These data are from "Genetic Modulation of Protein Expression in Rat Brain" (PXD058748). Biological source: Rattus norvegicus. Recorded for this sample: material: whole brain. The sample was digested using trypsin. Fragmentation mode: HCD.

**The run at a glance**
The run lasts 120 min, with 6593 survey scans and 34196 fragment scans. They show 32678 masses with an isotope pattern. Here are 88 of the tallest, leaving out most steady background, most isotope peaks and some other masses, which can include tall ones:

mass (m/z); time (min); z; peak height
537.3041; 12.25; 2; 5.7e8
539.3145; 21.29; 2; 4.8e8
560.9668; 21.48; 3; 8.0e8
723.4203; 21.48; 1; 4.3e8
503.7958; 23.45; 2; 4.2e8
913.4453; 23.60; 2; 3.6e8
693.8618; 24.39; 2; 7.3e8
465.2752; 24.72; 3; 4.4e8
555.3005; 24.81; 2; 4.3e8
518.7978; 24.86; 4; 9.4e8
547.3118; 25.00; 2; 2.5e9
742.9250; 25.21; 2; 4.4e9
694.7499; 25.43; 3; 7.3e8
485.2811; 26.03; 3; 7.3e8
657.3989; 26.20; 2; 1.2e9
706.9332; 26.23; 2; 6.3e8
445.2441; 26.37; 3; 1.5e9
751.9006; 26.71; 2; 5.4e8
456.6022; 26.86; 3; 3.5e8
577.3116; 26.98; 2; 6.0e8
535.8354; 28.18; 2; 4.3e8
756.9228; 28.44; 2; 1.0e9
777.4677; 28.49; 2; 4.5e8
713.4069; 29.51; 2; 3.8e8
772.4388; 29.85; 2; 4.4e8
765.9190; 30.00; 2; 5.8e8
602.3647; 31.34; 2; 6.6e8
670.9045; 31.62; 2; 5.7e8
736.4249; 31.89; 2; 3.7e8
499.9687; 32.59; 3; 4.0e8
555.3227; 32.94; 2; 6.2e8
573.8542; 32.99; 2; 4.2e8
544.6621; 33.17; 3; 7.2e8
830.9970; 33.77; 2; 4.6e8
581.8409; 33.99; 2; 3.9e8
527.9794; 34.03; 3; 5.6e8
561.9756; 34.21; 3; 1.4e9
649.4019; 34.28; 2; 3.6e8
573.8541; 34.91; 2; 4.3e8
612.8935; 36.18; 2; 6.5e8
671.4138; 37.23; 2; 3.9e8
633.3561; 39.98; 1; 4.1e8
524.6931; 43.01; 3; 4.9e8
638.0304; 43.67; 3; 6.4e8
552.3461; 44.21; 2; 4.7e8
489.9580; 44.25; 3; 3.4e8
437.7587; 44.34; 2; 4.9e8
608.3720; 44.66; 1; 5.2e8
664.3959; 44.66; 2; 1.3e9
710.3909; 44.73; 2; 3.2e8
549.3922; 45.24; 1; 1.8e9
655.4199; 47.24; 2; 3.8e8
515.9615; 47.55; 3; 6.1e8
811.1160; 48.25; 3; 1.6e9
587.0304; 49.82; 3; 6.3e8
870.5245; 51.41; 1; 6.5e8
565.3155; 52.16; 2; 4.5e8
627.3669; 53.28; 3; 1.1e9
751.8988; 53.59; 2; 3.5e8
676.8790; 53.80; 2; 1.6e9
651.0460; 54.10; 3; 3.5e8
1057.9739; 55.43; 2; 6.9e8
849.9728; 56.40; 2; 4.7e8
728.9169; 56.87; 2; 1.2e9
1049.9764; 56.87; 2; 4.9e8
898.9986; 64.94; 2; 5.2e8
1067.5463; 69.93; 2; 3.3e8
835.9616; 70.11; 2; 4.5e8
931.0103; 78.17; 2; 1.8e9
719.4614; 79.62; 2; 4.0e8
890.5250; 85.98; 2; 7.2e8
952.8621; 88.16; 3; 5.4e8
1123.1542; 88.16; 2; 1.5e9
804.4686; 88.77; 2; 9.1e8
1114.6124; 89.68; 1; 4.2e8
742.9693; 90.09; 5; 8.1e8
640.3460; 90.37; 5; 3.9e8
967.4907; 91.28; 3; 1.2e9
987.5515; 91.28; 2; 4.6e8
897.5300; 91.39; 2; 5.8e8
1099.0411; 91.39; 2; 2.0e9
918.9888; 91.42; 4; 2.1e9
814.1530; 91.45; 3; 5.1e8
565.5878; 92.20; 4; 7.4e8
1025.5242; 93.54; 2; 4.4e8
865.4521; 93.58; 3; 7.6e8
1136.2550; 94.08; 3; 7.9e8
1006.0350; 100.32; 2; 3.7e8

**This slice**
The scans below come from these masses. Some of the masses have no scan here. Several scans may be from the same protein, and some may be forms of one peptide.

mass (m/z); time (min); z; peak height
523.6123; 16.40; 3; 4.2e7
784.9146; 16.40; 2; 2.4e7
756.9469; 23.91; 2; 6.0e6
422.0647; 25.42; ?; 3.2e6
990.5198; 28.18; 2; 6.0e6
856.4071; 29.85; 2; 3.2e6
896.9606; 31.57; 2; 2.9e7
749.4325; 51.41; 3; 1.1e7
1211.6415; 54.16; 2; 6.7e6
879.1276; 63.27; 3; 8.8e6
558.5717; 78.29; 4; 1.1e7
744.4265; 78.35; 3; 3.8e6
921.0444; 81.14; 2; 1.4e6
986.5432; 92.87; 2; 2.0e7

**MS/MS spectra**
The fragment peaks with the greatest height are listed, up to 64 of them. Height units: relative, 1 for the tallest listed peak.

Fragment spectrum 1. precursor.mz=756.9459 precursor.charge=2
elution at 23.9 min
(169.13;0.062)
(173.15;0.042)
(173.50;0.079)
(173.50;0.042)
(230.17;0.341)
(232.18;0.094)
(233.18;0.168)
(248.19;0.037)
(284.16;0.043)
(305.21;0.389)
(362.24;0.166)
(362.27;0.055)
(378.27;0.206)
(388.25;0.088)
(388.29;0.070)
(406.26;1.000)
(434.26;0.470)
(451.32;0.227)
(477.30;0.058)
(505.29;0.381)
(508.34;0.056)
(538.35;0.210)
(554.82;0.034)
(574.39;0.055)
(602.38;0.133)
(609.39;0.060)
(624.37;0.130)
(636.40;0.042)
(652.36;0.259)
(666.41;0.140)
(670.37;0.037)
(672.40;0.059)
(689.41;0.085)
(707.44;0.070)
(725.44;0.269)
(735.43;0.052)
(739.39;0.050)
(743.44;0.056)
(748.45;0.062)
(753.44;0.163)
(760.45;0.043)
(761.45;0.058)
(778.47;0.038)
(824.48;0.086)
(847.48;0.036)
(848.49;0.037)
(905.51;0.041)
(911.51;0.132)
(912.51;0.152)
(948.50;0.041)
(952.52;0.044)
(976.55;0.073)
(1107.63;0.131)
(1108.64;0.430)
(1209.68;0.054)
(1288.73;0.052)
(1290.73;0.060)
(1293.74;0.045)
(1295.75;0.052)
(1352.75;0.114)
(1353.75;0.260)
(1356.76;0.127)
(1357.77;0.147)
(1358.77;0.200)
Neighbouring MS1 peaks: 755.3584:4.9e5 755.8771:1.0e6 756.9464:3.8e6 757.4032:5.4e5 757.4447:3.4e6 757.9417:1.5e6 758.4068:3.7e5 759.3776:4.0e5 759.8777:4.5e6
Peaks accounted for: 451.32: y1+ +K[+304.2071]; 538.35: y2+ +S; 609.39: y3+ +A; 666.41: y4+ +G; 753.44: y5+ +S; 824.48: y6+ +A; 911.51: y7+ +S; 1107.63: y9+ +PV; 406.26: b1+ +[+304.2071]-T; 602.38: b3+ +PV; 689.41: b4+ +S; 760.45: b5+ +A; 847.48: b6+ +S; 735.43: y5-H2O+; 378.27: a1+; 574.39: a3+; 284.16: PVS internal; 305.21: cleaved tag; 848.49: b6+ iso1; 912.51: y7+ iso1
Top hit: [+304.2071]-TPVSASGASK[+304.2071] [very strong]

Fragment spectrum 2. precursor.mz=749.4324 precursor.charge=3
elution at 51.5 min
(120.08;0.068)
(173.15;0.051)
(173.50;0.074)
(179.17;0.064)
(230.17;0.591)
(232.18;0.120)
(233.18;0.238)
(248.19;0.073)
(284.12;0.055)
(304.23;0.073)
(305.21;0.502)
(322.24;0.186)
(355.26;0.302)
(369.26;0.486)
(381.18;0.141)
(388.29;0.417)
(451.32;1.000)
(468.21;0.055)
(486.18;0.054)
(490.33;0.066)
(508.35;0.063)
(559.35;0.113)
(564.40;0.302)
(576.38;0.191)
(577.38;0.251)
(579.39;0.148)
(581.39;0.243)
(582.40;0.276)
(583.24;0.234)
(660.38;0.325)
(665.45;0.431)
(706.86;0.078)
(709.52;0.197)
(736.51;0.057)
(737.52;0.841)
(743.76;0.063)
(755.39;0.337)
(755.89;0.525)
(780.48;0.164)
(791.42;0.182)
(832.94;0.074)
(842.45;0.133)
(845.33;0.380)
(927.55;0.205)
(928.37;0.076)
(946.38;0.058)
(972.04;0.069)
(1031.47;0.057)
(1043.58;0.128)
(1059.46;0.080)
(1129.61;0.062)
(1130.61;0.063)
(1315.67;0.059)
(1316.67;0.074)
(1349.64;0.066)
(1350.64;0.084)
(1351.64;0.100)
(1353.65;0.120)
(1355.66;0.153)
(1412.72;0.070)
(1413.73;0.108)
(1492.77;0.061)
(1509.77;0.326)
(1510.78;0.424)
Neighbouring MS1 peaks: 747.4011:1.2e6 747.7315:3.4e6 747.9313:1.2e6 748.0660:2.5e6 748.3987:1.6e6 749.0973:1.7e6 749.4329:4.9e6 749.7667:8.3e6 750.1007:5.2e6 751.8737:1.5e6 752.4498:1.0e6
Peaks accounted for: 451.32: y1+ +K[+304.2071]; 564.40: y2+ +I; 665.45: y3+ +T; 780.48: y4+ +D; 927.55: y5+ +F; 1129.61: y7+ +SD; 1315.67: y9+ +GE; 1412.72: y10+ +P; 706.86: y10++; 1509.77: y11+ +P; 755.39: y11++; 737.52: b1+ +[+304.2071]-K[+304.2071]; 369.26: b1++; 559.35: b5++; 660.38: b7++ +SD; 791.42: b9++ +FD; 832.94: b10-H2O++; 709.52: a1+; 743.76: p-NH3+++; 284.12: PGE internal; 381.18: PPGE internal; 468.21: PPGES internal; 486.18: PGESD internal; 583.24: PPGESD internal; 120.08: immonium F; 305.21: cleaved tag; 755.89: y11++ iso1; 1130.61: y7+ iso1; 1316.67: y9+ iso1; 1413.73: y10+ iso1; 1510.78: y11+ iso1
Top hit: [+304.2071]-K[+304.2071]PPGESDFDTIK[+304.2071] [very strong]

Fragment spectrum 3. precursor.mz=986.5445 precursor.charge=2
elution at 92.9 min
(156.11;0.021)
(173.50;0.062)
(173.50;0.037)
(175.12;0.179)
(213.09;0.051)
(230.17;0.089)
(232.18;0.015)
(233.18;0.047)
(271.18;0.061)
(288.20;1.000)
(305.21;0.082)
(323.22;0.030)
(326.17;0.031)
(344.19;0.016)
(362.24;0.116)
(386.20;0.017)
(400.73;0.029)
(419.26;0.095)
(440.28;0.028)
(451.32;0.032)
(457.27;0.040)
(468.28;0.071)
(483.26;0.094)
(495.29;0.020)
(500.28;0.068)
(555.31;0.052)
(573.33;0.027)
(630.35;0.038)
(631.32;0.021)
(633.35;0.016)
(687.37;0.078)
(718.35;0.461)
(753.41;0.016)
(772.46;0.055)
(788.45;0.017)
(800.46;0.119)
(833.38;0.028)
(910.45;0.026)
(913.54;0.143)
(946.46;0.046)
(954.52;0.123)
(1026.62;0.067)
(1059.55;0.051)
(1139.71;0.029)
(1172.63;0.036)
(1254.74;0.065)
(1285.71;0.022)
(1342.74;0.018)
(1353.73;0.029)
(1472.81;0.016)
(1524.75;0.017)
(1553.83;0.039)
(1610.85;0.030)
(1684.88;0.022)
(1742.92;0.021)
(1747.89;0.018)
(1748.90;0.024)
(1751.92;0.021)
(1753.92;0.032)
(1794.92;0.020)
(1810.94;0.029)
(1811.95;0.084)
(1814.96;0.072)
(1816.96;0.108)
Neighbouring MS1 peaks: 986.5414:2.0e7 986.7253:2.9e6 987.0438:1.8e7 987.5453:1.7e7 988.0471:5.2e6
Peaks accounted for: 175.12: y1+ +R; 288.20: y2+ +I; 500.28: y4+ +PD; 631.32: y5+ +M; 718.35: y6+ +S; 833.38: y7+ +D; 946.46: y8+ +I; 1059.55: y9+ +I; 1172.63: y10+ +I; 1285.71: y11+ +L; 1342.74: y12+ +G; 1553.83: y15+ +PGG; 1610.85: y16+ +G; 362.24: b1+ +[+304.2071]-G; 419.26: b2+ +G; 573.33: b4+ +PG; 630.35: b5+ +G; 687.37: b6+ +G; 800.46: b7+ +L; 913.54: b8+ +I; 1026.62: b9+ +I; 1139.71: b10+ +I; 1254.74: b11+ +D; 1472.81: b13+ +SM; 1684.88: b15+ +PD; 271.18: y2-NH3+; 386.20: y3-NH3+; 483.26: y4-NH3+; 772.46: a7+; 213.09: PD internal; 326.17: PDI internal; 495.29: PGGGLI internal; 305.21: cleaved tag
Top hit: [+304.2071]-GGPGGGLIIIDSMPDIR [very strong]

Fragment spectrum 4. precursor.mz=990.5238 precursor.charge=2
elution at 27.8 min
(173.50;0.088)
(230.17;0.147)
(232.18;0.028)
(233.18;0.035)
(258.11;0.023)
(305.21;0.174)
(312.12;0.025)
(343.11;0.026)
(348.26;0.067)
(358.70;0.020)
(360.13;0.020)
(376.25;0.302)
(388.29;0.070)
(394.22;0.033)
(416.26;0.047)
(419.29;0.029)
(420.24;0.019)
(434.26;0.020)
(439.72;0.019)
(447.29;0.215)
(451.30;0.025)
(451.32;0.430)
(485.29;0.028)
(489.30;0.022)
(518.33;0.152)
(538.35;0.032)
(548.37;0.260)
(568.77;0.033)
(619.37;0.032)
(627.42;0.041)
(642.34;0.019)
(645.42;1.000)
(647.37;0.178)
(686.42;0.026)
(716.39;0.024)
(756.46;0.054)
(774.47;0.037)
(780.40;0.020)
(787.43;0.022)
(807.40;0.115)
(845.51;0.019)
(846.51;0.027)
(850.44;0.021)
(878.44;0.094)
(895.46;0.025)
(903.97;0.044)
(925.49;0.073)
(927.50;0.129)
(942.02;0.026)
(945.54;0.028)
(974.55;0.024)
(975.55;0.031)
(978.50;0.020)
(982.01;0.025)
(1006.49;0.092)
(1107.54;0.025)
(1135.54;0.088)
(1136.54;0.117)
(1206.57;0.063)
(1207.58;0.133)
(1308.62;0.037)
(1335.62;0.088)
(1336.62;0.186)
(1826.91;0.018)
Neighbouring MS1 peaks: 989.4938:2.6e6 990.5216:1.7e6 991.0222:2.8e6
Peaks accounted for: 451.32: y1+ +K[+304.2071]; 548.37: y2+ +P; 645.42: y3+ +P; 774.47: y4+ +E; 845.51: y5+ +A; 974.55: y6+ +E; 376.25: b1+ +[+304.2071]-A; 447.29: b2+ +A; 518.33: b3+ +A; 647.37: b4+ +E; 807.40: b5+ +C[+57.0215]; 878.44: b6+ +A; 1006.49: b7+ +Q; 1135.54: b8+ +E; 1206.57: b9+ +A; 1335.62: b10+ +E; 627.42: y3-H2O+; 756.46: y4-H2O+; 348.26: a1+; 419.29: a2+; 619.37: a4+; 850.44: a6+; 978.50: a7+; 1107.54: a8+; 982.01: p-NH3++; 258.11: QE internal; 360.13: C[+57.0215]AQ internal; 305.21: cleaved tag; 1136.54: b8+ iso1
Top hit: [+304.2071]-AAAEC[+57.0215]AQEAEPPK[+304.2071] [very strong]

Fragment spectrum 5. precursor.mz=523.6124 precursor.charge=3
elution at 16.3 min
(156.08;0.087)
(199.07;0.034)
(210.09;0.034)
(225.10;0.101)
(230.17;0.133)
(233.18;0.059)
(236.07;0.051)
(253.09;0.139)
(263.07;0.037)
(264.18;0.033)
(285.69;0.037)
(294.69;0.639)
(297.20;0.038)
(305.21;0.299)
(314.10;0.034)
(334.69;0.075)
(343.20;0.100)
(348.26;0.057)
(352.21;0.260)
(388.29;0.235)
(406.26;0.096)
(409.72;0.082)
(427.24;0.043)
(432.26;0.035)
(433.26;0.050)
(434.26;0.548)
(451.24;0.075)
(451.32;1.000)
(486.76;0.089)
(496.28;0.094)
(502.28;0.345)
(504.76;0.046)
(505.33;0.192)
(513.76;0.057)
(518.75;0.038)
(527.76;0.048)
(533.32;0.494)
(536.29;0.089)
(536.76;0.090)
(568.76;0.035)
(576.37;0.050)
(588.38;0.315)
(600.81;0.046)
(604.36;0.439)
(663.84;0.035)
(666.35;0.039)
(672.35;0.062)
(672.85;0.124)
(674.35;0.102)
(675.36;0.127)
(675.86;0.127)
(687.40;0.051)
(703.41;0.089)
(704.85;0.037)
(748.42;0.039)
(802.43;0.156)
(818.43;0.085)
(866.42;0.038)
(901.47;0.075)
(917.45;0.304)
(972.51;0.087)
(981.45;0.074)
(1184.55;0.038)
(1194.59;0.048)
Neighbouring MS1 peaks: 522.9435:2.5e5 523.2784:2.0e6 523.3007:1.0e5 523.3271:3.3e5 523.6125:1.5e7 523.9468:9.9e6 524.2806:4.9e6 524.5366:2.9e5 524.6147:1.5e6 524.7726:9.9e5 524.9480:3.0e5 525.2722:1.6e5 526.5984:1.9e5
Peaks accounted for: 451.32: y1+ +K[+304.2071]; 588.38: y2+ +H; 294.69: y2++; 703.41: y3+ +D; 352.21: y3++; 818.43: y4+ +D; 409.72: y4++; 518.75: y6++ +AM[+15.9949]; 434.26: b1+ +[+304.2071]-E; 533.32: b2+ +V; 604.36: b3+ +A; 866.42: b5+ +M[+15.9949]D; 981.45: b6+ +D; 343.20: y3-H2O++; 901.47: y5-CH4SO+; 972.51: y6-CH4SO+; 486.76: y6-CH4SO++; 687.40: b4-CH4SO+; 802.43: b5-CH4SO+; 917.45: b6-CH4SO+; 406.26: a1+; 505.33: a2+; 576.37: a3+; 502.28: p-CH4SO+++; 225.10: DH-CO internal; 253.09: DH internal; 263.07: M[+15.9949]D internal; 305.21: cleaved tag
Top hit: [+304.2071]-EVAM[+15.9949]DDHK[+304.2071] [very strong]

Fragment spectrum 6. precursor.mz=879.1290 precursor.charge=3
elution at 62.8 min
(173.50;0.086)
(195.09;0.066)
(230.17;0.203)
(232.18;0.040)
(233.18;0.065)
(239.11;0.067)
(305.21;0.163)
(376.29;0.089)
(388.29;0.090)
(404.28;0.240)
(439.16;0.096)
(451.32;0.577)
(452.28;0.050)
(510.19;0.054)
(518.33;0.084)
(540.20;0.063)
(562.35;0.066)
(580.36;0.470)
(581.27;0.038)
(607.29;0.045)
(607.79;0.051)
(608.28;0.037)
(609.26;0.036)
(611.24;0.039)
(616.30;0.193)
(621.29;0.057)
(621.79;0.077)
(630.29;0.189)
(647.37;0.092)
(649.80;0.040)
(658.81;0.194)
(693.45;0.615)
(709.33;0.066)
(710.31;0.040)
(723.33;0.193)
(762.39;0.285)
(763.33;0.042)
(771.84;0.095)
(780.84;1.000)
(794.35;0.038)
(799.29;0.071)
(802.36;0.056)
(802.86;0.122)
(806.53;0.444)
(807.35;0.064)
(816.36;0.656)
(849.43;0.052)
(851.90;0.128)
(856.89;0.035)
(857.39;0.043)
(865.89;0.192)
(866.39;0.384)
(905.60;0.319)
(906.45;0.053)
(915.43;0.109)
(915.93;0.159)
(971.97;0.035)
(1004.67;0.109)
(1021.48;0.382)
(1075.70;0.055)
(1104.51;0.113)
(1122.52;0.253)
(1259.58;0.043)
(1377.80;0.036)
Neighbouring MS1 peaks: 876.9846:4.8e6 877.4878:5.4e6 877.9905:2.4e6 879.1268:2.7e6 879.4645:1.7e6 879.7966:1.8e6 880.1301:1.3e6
Peaks accounted for: 451.32: y1+ +K[+304.2071]; 580.36: y2+ +E; 693.45: y3+ +L; 806.53: y4+ +I; 905.60: y5+ +V; 1004.67: y6+ +V; 1075.70: y7+ +A; 404.28: b1+ +[+304.2071]-V; 518.33: b2+ +N; 647.37: b3+ +E; 762.39: b4+ +D; 849.43: b5+ +S; 906.45: b6+ +G; 1021.48: b7+ +D; 1122.52: b8+ +T; 1259.58: b9+ +H; 630.29: b9++; 658.81: b10++ +G; 723.33: b11++ +E; 780.84: b12++ +D; 816.36: b13++ +A; 865.89: b14++ +V; 915.43: b15++ +V; 971.97: b16++ +I; 562.35: y2-H2O+; 1104.51: b8-H2O+; 621.29: b9-H2O++; 649.80: b10-H2O++; 771.84: b12-H2O++; 807.35: b13-H2O++; 856.89: b14-H2O++; 857.39: b14-NH3++; 376.29: a1+; 195.09: HG internal; 239.11: TH internal; 439.16: HGED internal; 305.21: cleaved tag; 621.79: b9-H2O++ iso1; 866.39: b14++ iso1; 915.93: b15++ iso1
Top hit: [+304.2071]-VNEDSGDTHGEDAVVILEK[+304.2071] [very strong]

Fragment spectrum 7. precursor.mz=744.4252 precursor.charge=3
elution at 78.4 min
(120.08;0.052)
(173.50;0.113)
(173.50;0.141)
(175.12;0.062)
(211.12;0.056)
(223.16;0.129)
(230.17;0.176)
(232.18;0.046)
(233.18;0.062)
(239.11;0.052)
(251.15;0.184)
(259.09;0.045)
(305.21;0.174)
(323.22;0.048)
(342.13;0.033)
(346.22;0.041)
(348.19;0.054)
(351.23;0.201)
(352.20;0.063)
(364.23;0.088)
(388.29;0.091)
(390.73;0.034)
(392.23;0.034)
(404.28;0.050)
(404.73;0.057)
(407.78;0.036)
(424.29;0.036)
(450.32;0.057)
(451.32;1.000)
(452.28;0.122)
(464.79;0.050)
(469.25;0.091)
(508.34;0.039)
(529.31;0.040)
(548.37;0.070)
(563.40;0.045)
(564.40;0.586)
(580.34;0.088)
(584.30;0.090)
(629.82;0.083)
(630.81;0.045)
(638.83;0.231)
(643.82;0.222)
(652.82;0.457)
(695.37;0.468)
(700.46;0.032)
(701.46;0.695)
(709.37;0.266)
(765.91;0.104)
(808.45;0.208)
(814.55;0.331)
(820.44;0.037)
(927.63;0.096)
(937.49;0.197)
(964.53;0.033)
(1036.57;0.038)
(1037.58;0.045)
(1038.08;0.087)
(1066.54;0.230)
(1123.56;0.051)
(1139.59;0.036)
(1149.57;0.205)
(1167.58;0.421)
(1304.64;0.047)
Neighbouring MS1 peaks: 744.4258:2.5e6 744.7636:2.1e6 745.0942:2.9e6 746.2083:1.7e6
Peaks accounted for: 451.32: y1+ +K[+304.2071]; 564.40: y2+ +I; 701.46: y3+ +H; 351.23: y3++; 814.55: y4+ +I; 407.78: y4++; 927.63: y5+ +L; 452.28: b1+ +[+304.2071]-F; 580.34: b2+ +Q; 695.37: b3+ +D; 808.45: b4+ +I; 937.49: b5+ +E; 1066.54: b6+ +E; 1167.58: b7+ +T; 1304.64: b8+ +H; 652.82: b8++; 709.37: b9++ +L; 765.91: b10++ +I; 1149.57: b7-H2O+; 643.82: b8-H2O++; 424.29: a1+; 1139.59: a7+; 211.12: TH-CO internal; 223.16: HL-CO internal; 239.11: TH internal; 251.15: HL internal; 259.09: EE internal; 352.20: THL internal; 364.23: HLI internal; 120.08: immonium F; 305.21: cleaved tag
Top hit: [+304.2071]-FQDIEETHLIHIK[+304.2071] [very strong]

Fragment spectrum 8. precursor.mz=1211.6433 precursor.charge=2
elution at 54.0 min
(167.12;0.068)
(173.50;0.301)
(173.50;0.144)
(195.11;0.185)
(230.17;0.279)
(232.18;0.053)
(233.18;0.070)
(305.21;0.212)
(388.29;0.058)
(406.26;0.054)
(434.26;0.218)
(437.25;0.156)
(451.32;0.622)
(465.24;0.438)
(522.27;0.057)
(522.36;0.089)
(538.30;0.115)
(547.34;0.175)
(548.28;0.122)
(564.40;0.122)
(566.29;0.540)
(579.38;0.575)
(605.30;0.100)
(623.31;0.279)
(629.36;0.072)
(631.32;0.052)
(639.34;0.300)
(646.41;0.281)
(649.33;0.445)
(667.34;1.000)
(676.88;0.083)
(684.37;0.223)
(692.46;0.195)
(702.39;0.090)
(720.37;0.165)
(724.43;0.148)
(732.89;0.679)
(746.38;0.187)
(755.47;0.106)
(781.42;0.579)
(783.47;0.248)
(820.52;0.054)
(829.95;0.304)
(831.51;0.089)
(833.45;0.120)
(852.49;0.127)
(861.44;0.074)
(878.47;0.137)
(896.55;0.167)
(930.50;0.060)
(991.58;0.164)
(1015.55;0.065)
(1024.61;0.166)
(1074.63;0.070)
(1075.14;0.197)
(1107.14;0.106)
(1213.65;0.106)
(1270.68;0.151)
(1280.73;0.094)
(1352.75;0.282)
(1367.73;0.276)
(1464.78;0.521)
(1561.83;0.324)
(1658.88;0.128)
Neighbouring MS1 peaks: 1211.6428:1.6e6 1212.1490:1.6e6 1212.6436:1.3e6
Peaks accounted for: 451.32: y1+ +K[+304.2071]; 564.40: y2+ +L; 724.43: y3+ +C[+57.0215]; 852.49: y4+ +Q; 1015.55: y5+ +Y; 1213.65: y7+ +PT; 1270.68: y8+ +G; 1367.73: y9+ +P; 684.37: y9++; 1464.78: y10+ +P; 732.89: y10++; 1561.83: y11+ +P; 781.42: y11++; 1658.88: y12+ +P; 829.95: y12++; 878.47: y13++ +P; 465.24: b1+ +[+304.2071]-C[+57.0215]; 566.29: b2+ +T; 667.34: b3+ +T; 861.44: b5+ +PP; 548.28: b2-H2O+; 649.33: b3-H2O+; 746.38: b4-H2O+; 437.25: a1+; 538.30: a2+; 639.34: a3+; 833.45: a5+; 167.12: PP-CO internal; 195.11: PP internal; 305.21: cleaved tag
Top hit: [+304.2071]-C[+57.0215]TTPPPPPGPTYQC[+57.0215]LK[+304.2071] [very strong]

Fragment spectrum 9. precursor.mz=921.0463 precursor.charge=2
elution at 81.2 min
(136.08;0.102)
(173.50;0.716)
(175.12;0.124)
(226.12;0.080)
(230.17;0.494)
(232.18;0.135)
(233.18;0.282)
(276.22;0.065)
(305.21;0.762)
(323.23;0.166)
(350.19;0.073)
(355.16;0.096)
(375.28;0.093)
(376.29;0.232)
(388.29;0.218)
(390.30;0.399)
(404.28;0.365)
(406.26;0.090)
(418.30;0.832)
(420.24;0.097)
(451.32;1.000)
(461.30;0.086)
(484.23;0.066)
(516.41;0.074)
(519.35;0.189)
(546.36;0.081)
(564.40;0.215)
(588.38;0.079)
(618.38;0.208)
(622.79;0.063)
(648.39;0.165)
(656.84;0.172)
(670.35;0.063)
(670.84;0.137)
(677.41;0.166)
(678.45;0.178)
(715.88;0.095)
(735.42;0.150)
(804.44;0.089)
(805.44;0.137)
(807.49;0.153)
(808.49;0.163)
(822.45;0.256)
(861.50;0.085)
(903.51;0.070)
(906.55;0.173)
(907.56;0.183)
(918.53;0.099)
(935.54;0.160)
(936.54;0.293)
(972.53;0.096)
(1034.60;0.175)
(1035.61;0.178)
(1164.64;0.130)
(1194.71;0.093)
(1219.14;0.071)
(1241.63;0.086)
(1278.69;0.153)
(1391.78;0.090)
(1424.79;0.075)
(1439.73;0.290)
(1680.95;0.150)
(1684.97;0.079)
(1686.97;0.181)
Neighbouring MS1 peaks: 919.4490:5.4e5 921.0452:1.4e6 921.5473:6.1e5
Peaks accounted for: 451.32: y1+ +K[+304.2071]; 564.40: y2+ +L; 678.45: y3+ +N; 807.49: y4+ +E; 906.55: y5+ +V; 418.30: b1+ +[+304.2071]-I; 519.35: b2+ +T; 648.39: b3+ +E; 735.42: b4+ +S; 822.45: b5+ +S; 935.54: b6+ +I; 1034.60: b7+ +V; 804.44: b5-H2O+; 390.30: a1+; 305.21: cleaved tag; 907.56: y5+ iso1; 1035.61: b7+ iso1
Top hit: [+304.2071]-ITESSIVENLK[+304.2071] [very strong]

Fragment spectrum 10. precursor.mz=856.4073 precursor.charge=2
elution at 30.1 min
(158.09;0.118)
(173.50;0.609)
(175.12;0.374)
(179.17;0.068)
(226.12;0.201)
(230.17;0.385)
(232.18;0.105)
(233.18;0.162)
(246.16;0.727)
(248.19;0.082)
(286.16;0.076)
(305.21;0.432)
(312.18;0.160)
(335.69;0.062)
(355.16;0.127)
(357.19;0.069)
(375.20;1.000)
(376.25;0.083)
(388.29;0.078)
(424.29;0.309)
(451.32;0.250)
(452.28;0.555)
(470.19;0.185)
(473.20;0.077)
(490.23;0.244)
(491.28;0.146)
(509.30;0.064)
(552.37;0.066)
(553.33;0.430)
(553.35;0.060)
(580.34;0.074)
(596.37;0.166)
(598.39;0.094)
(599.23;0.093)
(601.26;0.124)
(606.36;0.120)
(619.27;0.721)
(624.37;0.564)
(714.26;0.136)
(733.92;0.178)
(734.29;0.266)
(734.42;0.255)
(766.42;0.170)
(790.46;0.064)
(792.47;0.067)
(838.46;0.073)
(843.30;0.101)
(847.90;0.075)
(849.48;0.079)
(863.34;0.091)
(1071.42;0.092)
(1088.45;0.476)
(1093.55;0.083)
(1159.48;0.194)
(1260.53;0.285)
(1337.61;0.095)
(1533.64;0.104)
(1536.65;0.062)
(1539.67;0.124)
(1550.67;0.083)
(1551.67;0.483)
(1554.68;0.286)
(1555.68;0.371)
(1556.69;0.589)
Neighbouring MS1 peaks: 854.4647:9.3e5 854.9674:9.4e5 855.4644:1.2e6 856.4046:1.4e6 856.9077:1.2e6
Peaks accounted for: 175.12: y1+ +R; 246.16: y2+ +A; 375.20: y3+ +E; 490.23: y4+ +D; 619.27: y5+ +E; 734.29: y6+ +D; 863.34: y7+ +E; 1088.45: y9+ +PQ; 1159.48: y10+ +A; 1260.53: y11+ +T; 452.28: b1+ +[+304.2071]-F; 553.33: b2+ +T; 624.37: b3+ +A; 849.48: b5+ +PQ; 1093.55: b7+ +ED; 1337.61: b9+ +ED; 158.09: y1-NH3+; 357.19: y3-H2O+; 473.20: y4-NH3+; 601.26: y5-H2O+; 1071.42: y9-NH3+; 606.36: b3-H2O+; 424.29: a1+; 596.37: a3+; 847.90: p-NH3++; 226.12: PQ internal; 355.16: PQE internal; 470.19: PQED internal; 599.23: PQEDE internal; 714.26: PQEDED internal; 305.21: cleaved tag
Top hit: [+304.2071]-FTAPQEDEDEAR [very strong]

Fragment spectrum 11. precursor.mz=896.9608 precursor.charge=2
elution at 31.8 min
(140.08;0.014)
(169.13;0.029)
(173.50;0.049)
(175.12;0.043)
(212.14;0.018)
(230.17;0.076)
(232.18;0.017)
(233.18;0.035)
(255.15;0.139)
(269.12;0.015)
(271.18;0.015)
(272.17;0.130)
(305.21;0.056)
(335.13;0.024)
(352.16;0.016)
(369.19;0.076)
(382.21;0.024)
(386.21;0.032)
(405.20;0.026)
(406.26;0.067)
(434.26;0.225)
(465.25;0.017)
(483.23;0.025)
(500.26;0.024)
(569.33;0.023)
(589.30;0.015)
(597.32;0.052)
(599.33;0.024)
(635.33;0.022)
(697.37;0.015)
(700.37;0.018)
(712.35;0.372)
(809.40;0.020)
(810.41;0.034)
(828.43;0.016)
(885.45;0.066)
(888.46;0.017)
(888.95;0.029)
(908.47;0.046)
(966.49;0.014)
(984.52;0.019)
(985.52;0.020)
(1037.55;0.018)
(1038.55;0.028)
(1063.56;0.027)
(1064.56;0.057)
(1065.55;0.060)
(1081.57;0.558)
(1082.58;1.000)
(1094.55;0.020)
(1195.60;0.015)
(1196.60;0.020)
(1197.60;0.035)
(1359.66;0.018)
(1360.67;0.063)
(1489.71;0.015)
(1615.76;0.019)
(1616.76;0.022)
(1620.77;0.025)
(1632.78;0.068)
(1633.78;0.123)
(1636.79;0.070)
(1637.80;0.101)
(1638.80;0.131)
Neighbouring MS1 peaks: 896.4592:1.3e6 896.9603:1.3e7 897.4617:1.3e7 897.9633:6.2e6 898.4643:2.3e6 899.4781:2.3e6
Peaks accounted for: 175.12: y1+ +R; 272.17: y2+ +P; 386.21: y3+ +N; 500.26: y4+ +N; 599.33: y5+ +V; 700.37: y6+ +T; 828.43: y7+ +Q; 885.45: y8+ +G; 984.52: y9+ +V; 1081.57: y10+ +P; 1196.60: y11+ +D; 1359.66: y12+ +Y; 434.26: b1+ +[+304.2071]-E; 597.32: b2+ +Y; 712.35: b3+ +D; 809.40: b4+ +P; 908.47: b5+ +V; 255.15: y2-NH3+; 369.19: y3-NH3+; 483.23: y4-NH3+; 1063.56: y10-H2O+; 406.26: a1+; 569.33: a2+; 382.21: PVGQ internal; 305.21: cleaved tag; 985.52: y9+ iso1
Top hit: [+304.2071]-EYDPVGQTVNNPR [very strong]

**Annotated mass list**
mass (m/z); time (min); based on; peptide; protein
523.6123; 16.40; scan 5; [+304.2071]-EVAM[+15.9949]DDHK[+304.2071]; Atp1a2
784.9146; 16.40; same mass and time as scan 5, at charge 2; [+304.2071]-EVAM[+15.9949]DDHK[+304.2071]; Atp1a2
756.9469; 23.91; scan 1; [+304.2071]-TPVSASGASK[+304.2071]; Mast1
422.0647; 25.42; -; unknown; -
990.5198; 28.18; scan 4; [+304.2071]-AAAEC[+57.0215]AQEAEPPK[+304.2071]; Unc13a
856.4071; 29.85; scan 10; [+304.2071]-FTAPQEDEDEAR; Mast1
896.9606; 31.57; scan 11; [+304.2071]-EYDPVGQTVNNPR; Cse1l
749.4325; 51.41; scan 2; [+304.2071]-K[+304.2071]PPGESDFDTIK[+304.2071]; Mast1
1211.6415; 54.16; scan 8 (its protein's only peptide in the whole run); [+304.2071]-C[+57.0215]TTPPPPPGPTYQC[+57.0215]LK[+304.2071]; Plg (rests on one peptide)
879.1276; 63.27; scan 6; [+304.2071]-VNEDSGDTHGEDAVVILEK[+304.2071]; Dcps
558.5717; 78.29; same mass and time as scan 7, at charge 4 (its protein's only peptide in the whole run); [+304.2071]-FQDIEETHLIHIK[+304.2071]; Fcho2 (rests on one peptide)
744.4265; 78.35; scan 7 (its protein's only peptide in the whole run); [+304.2071]-FQDIEETHLIHIK[+304.2071]; Fcho2 (rests on one peptide)
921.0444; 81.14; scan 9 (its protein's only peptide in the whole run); [+304.2071]-ITESSIVENLK[+304.2071]; Myo1e (rests on one peptide)
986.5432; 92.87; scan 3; [+304.2071]-GGPGGGLIIIDSMPDIR; Unc13a

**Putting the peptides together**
- Scans 1, 2 and 10: 3 peptides of Microtubule-associated serine/threonine-protein kinase 1 (Mast1, Q810W7). These scans cover residues 369-380, 730-739 and 809-820 of its 1570 residues.
- Scans 3 and 4: 2 peptides of Protein unc-13 homolog A (Unc13a, Q62768). These scans cover residues 425-437 and 492-508 of its 1735 residues.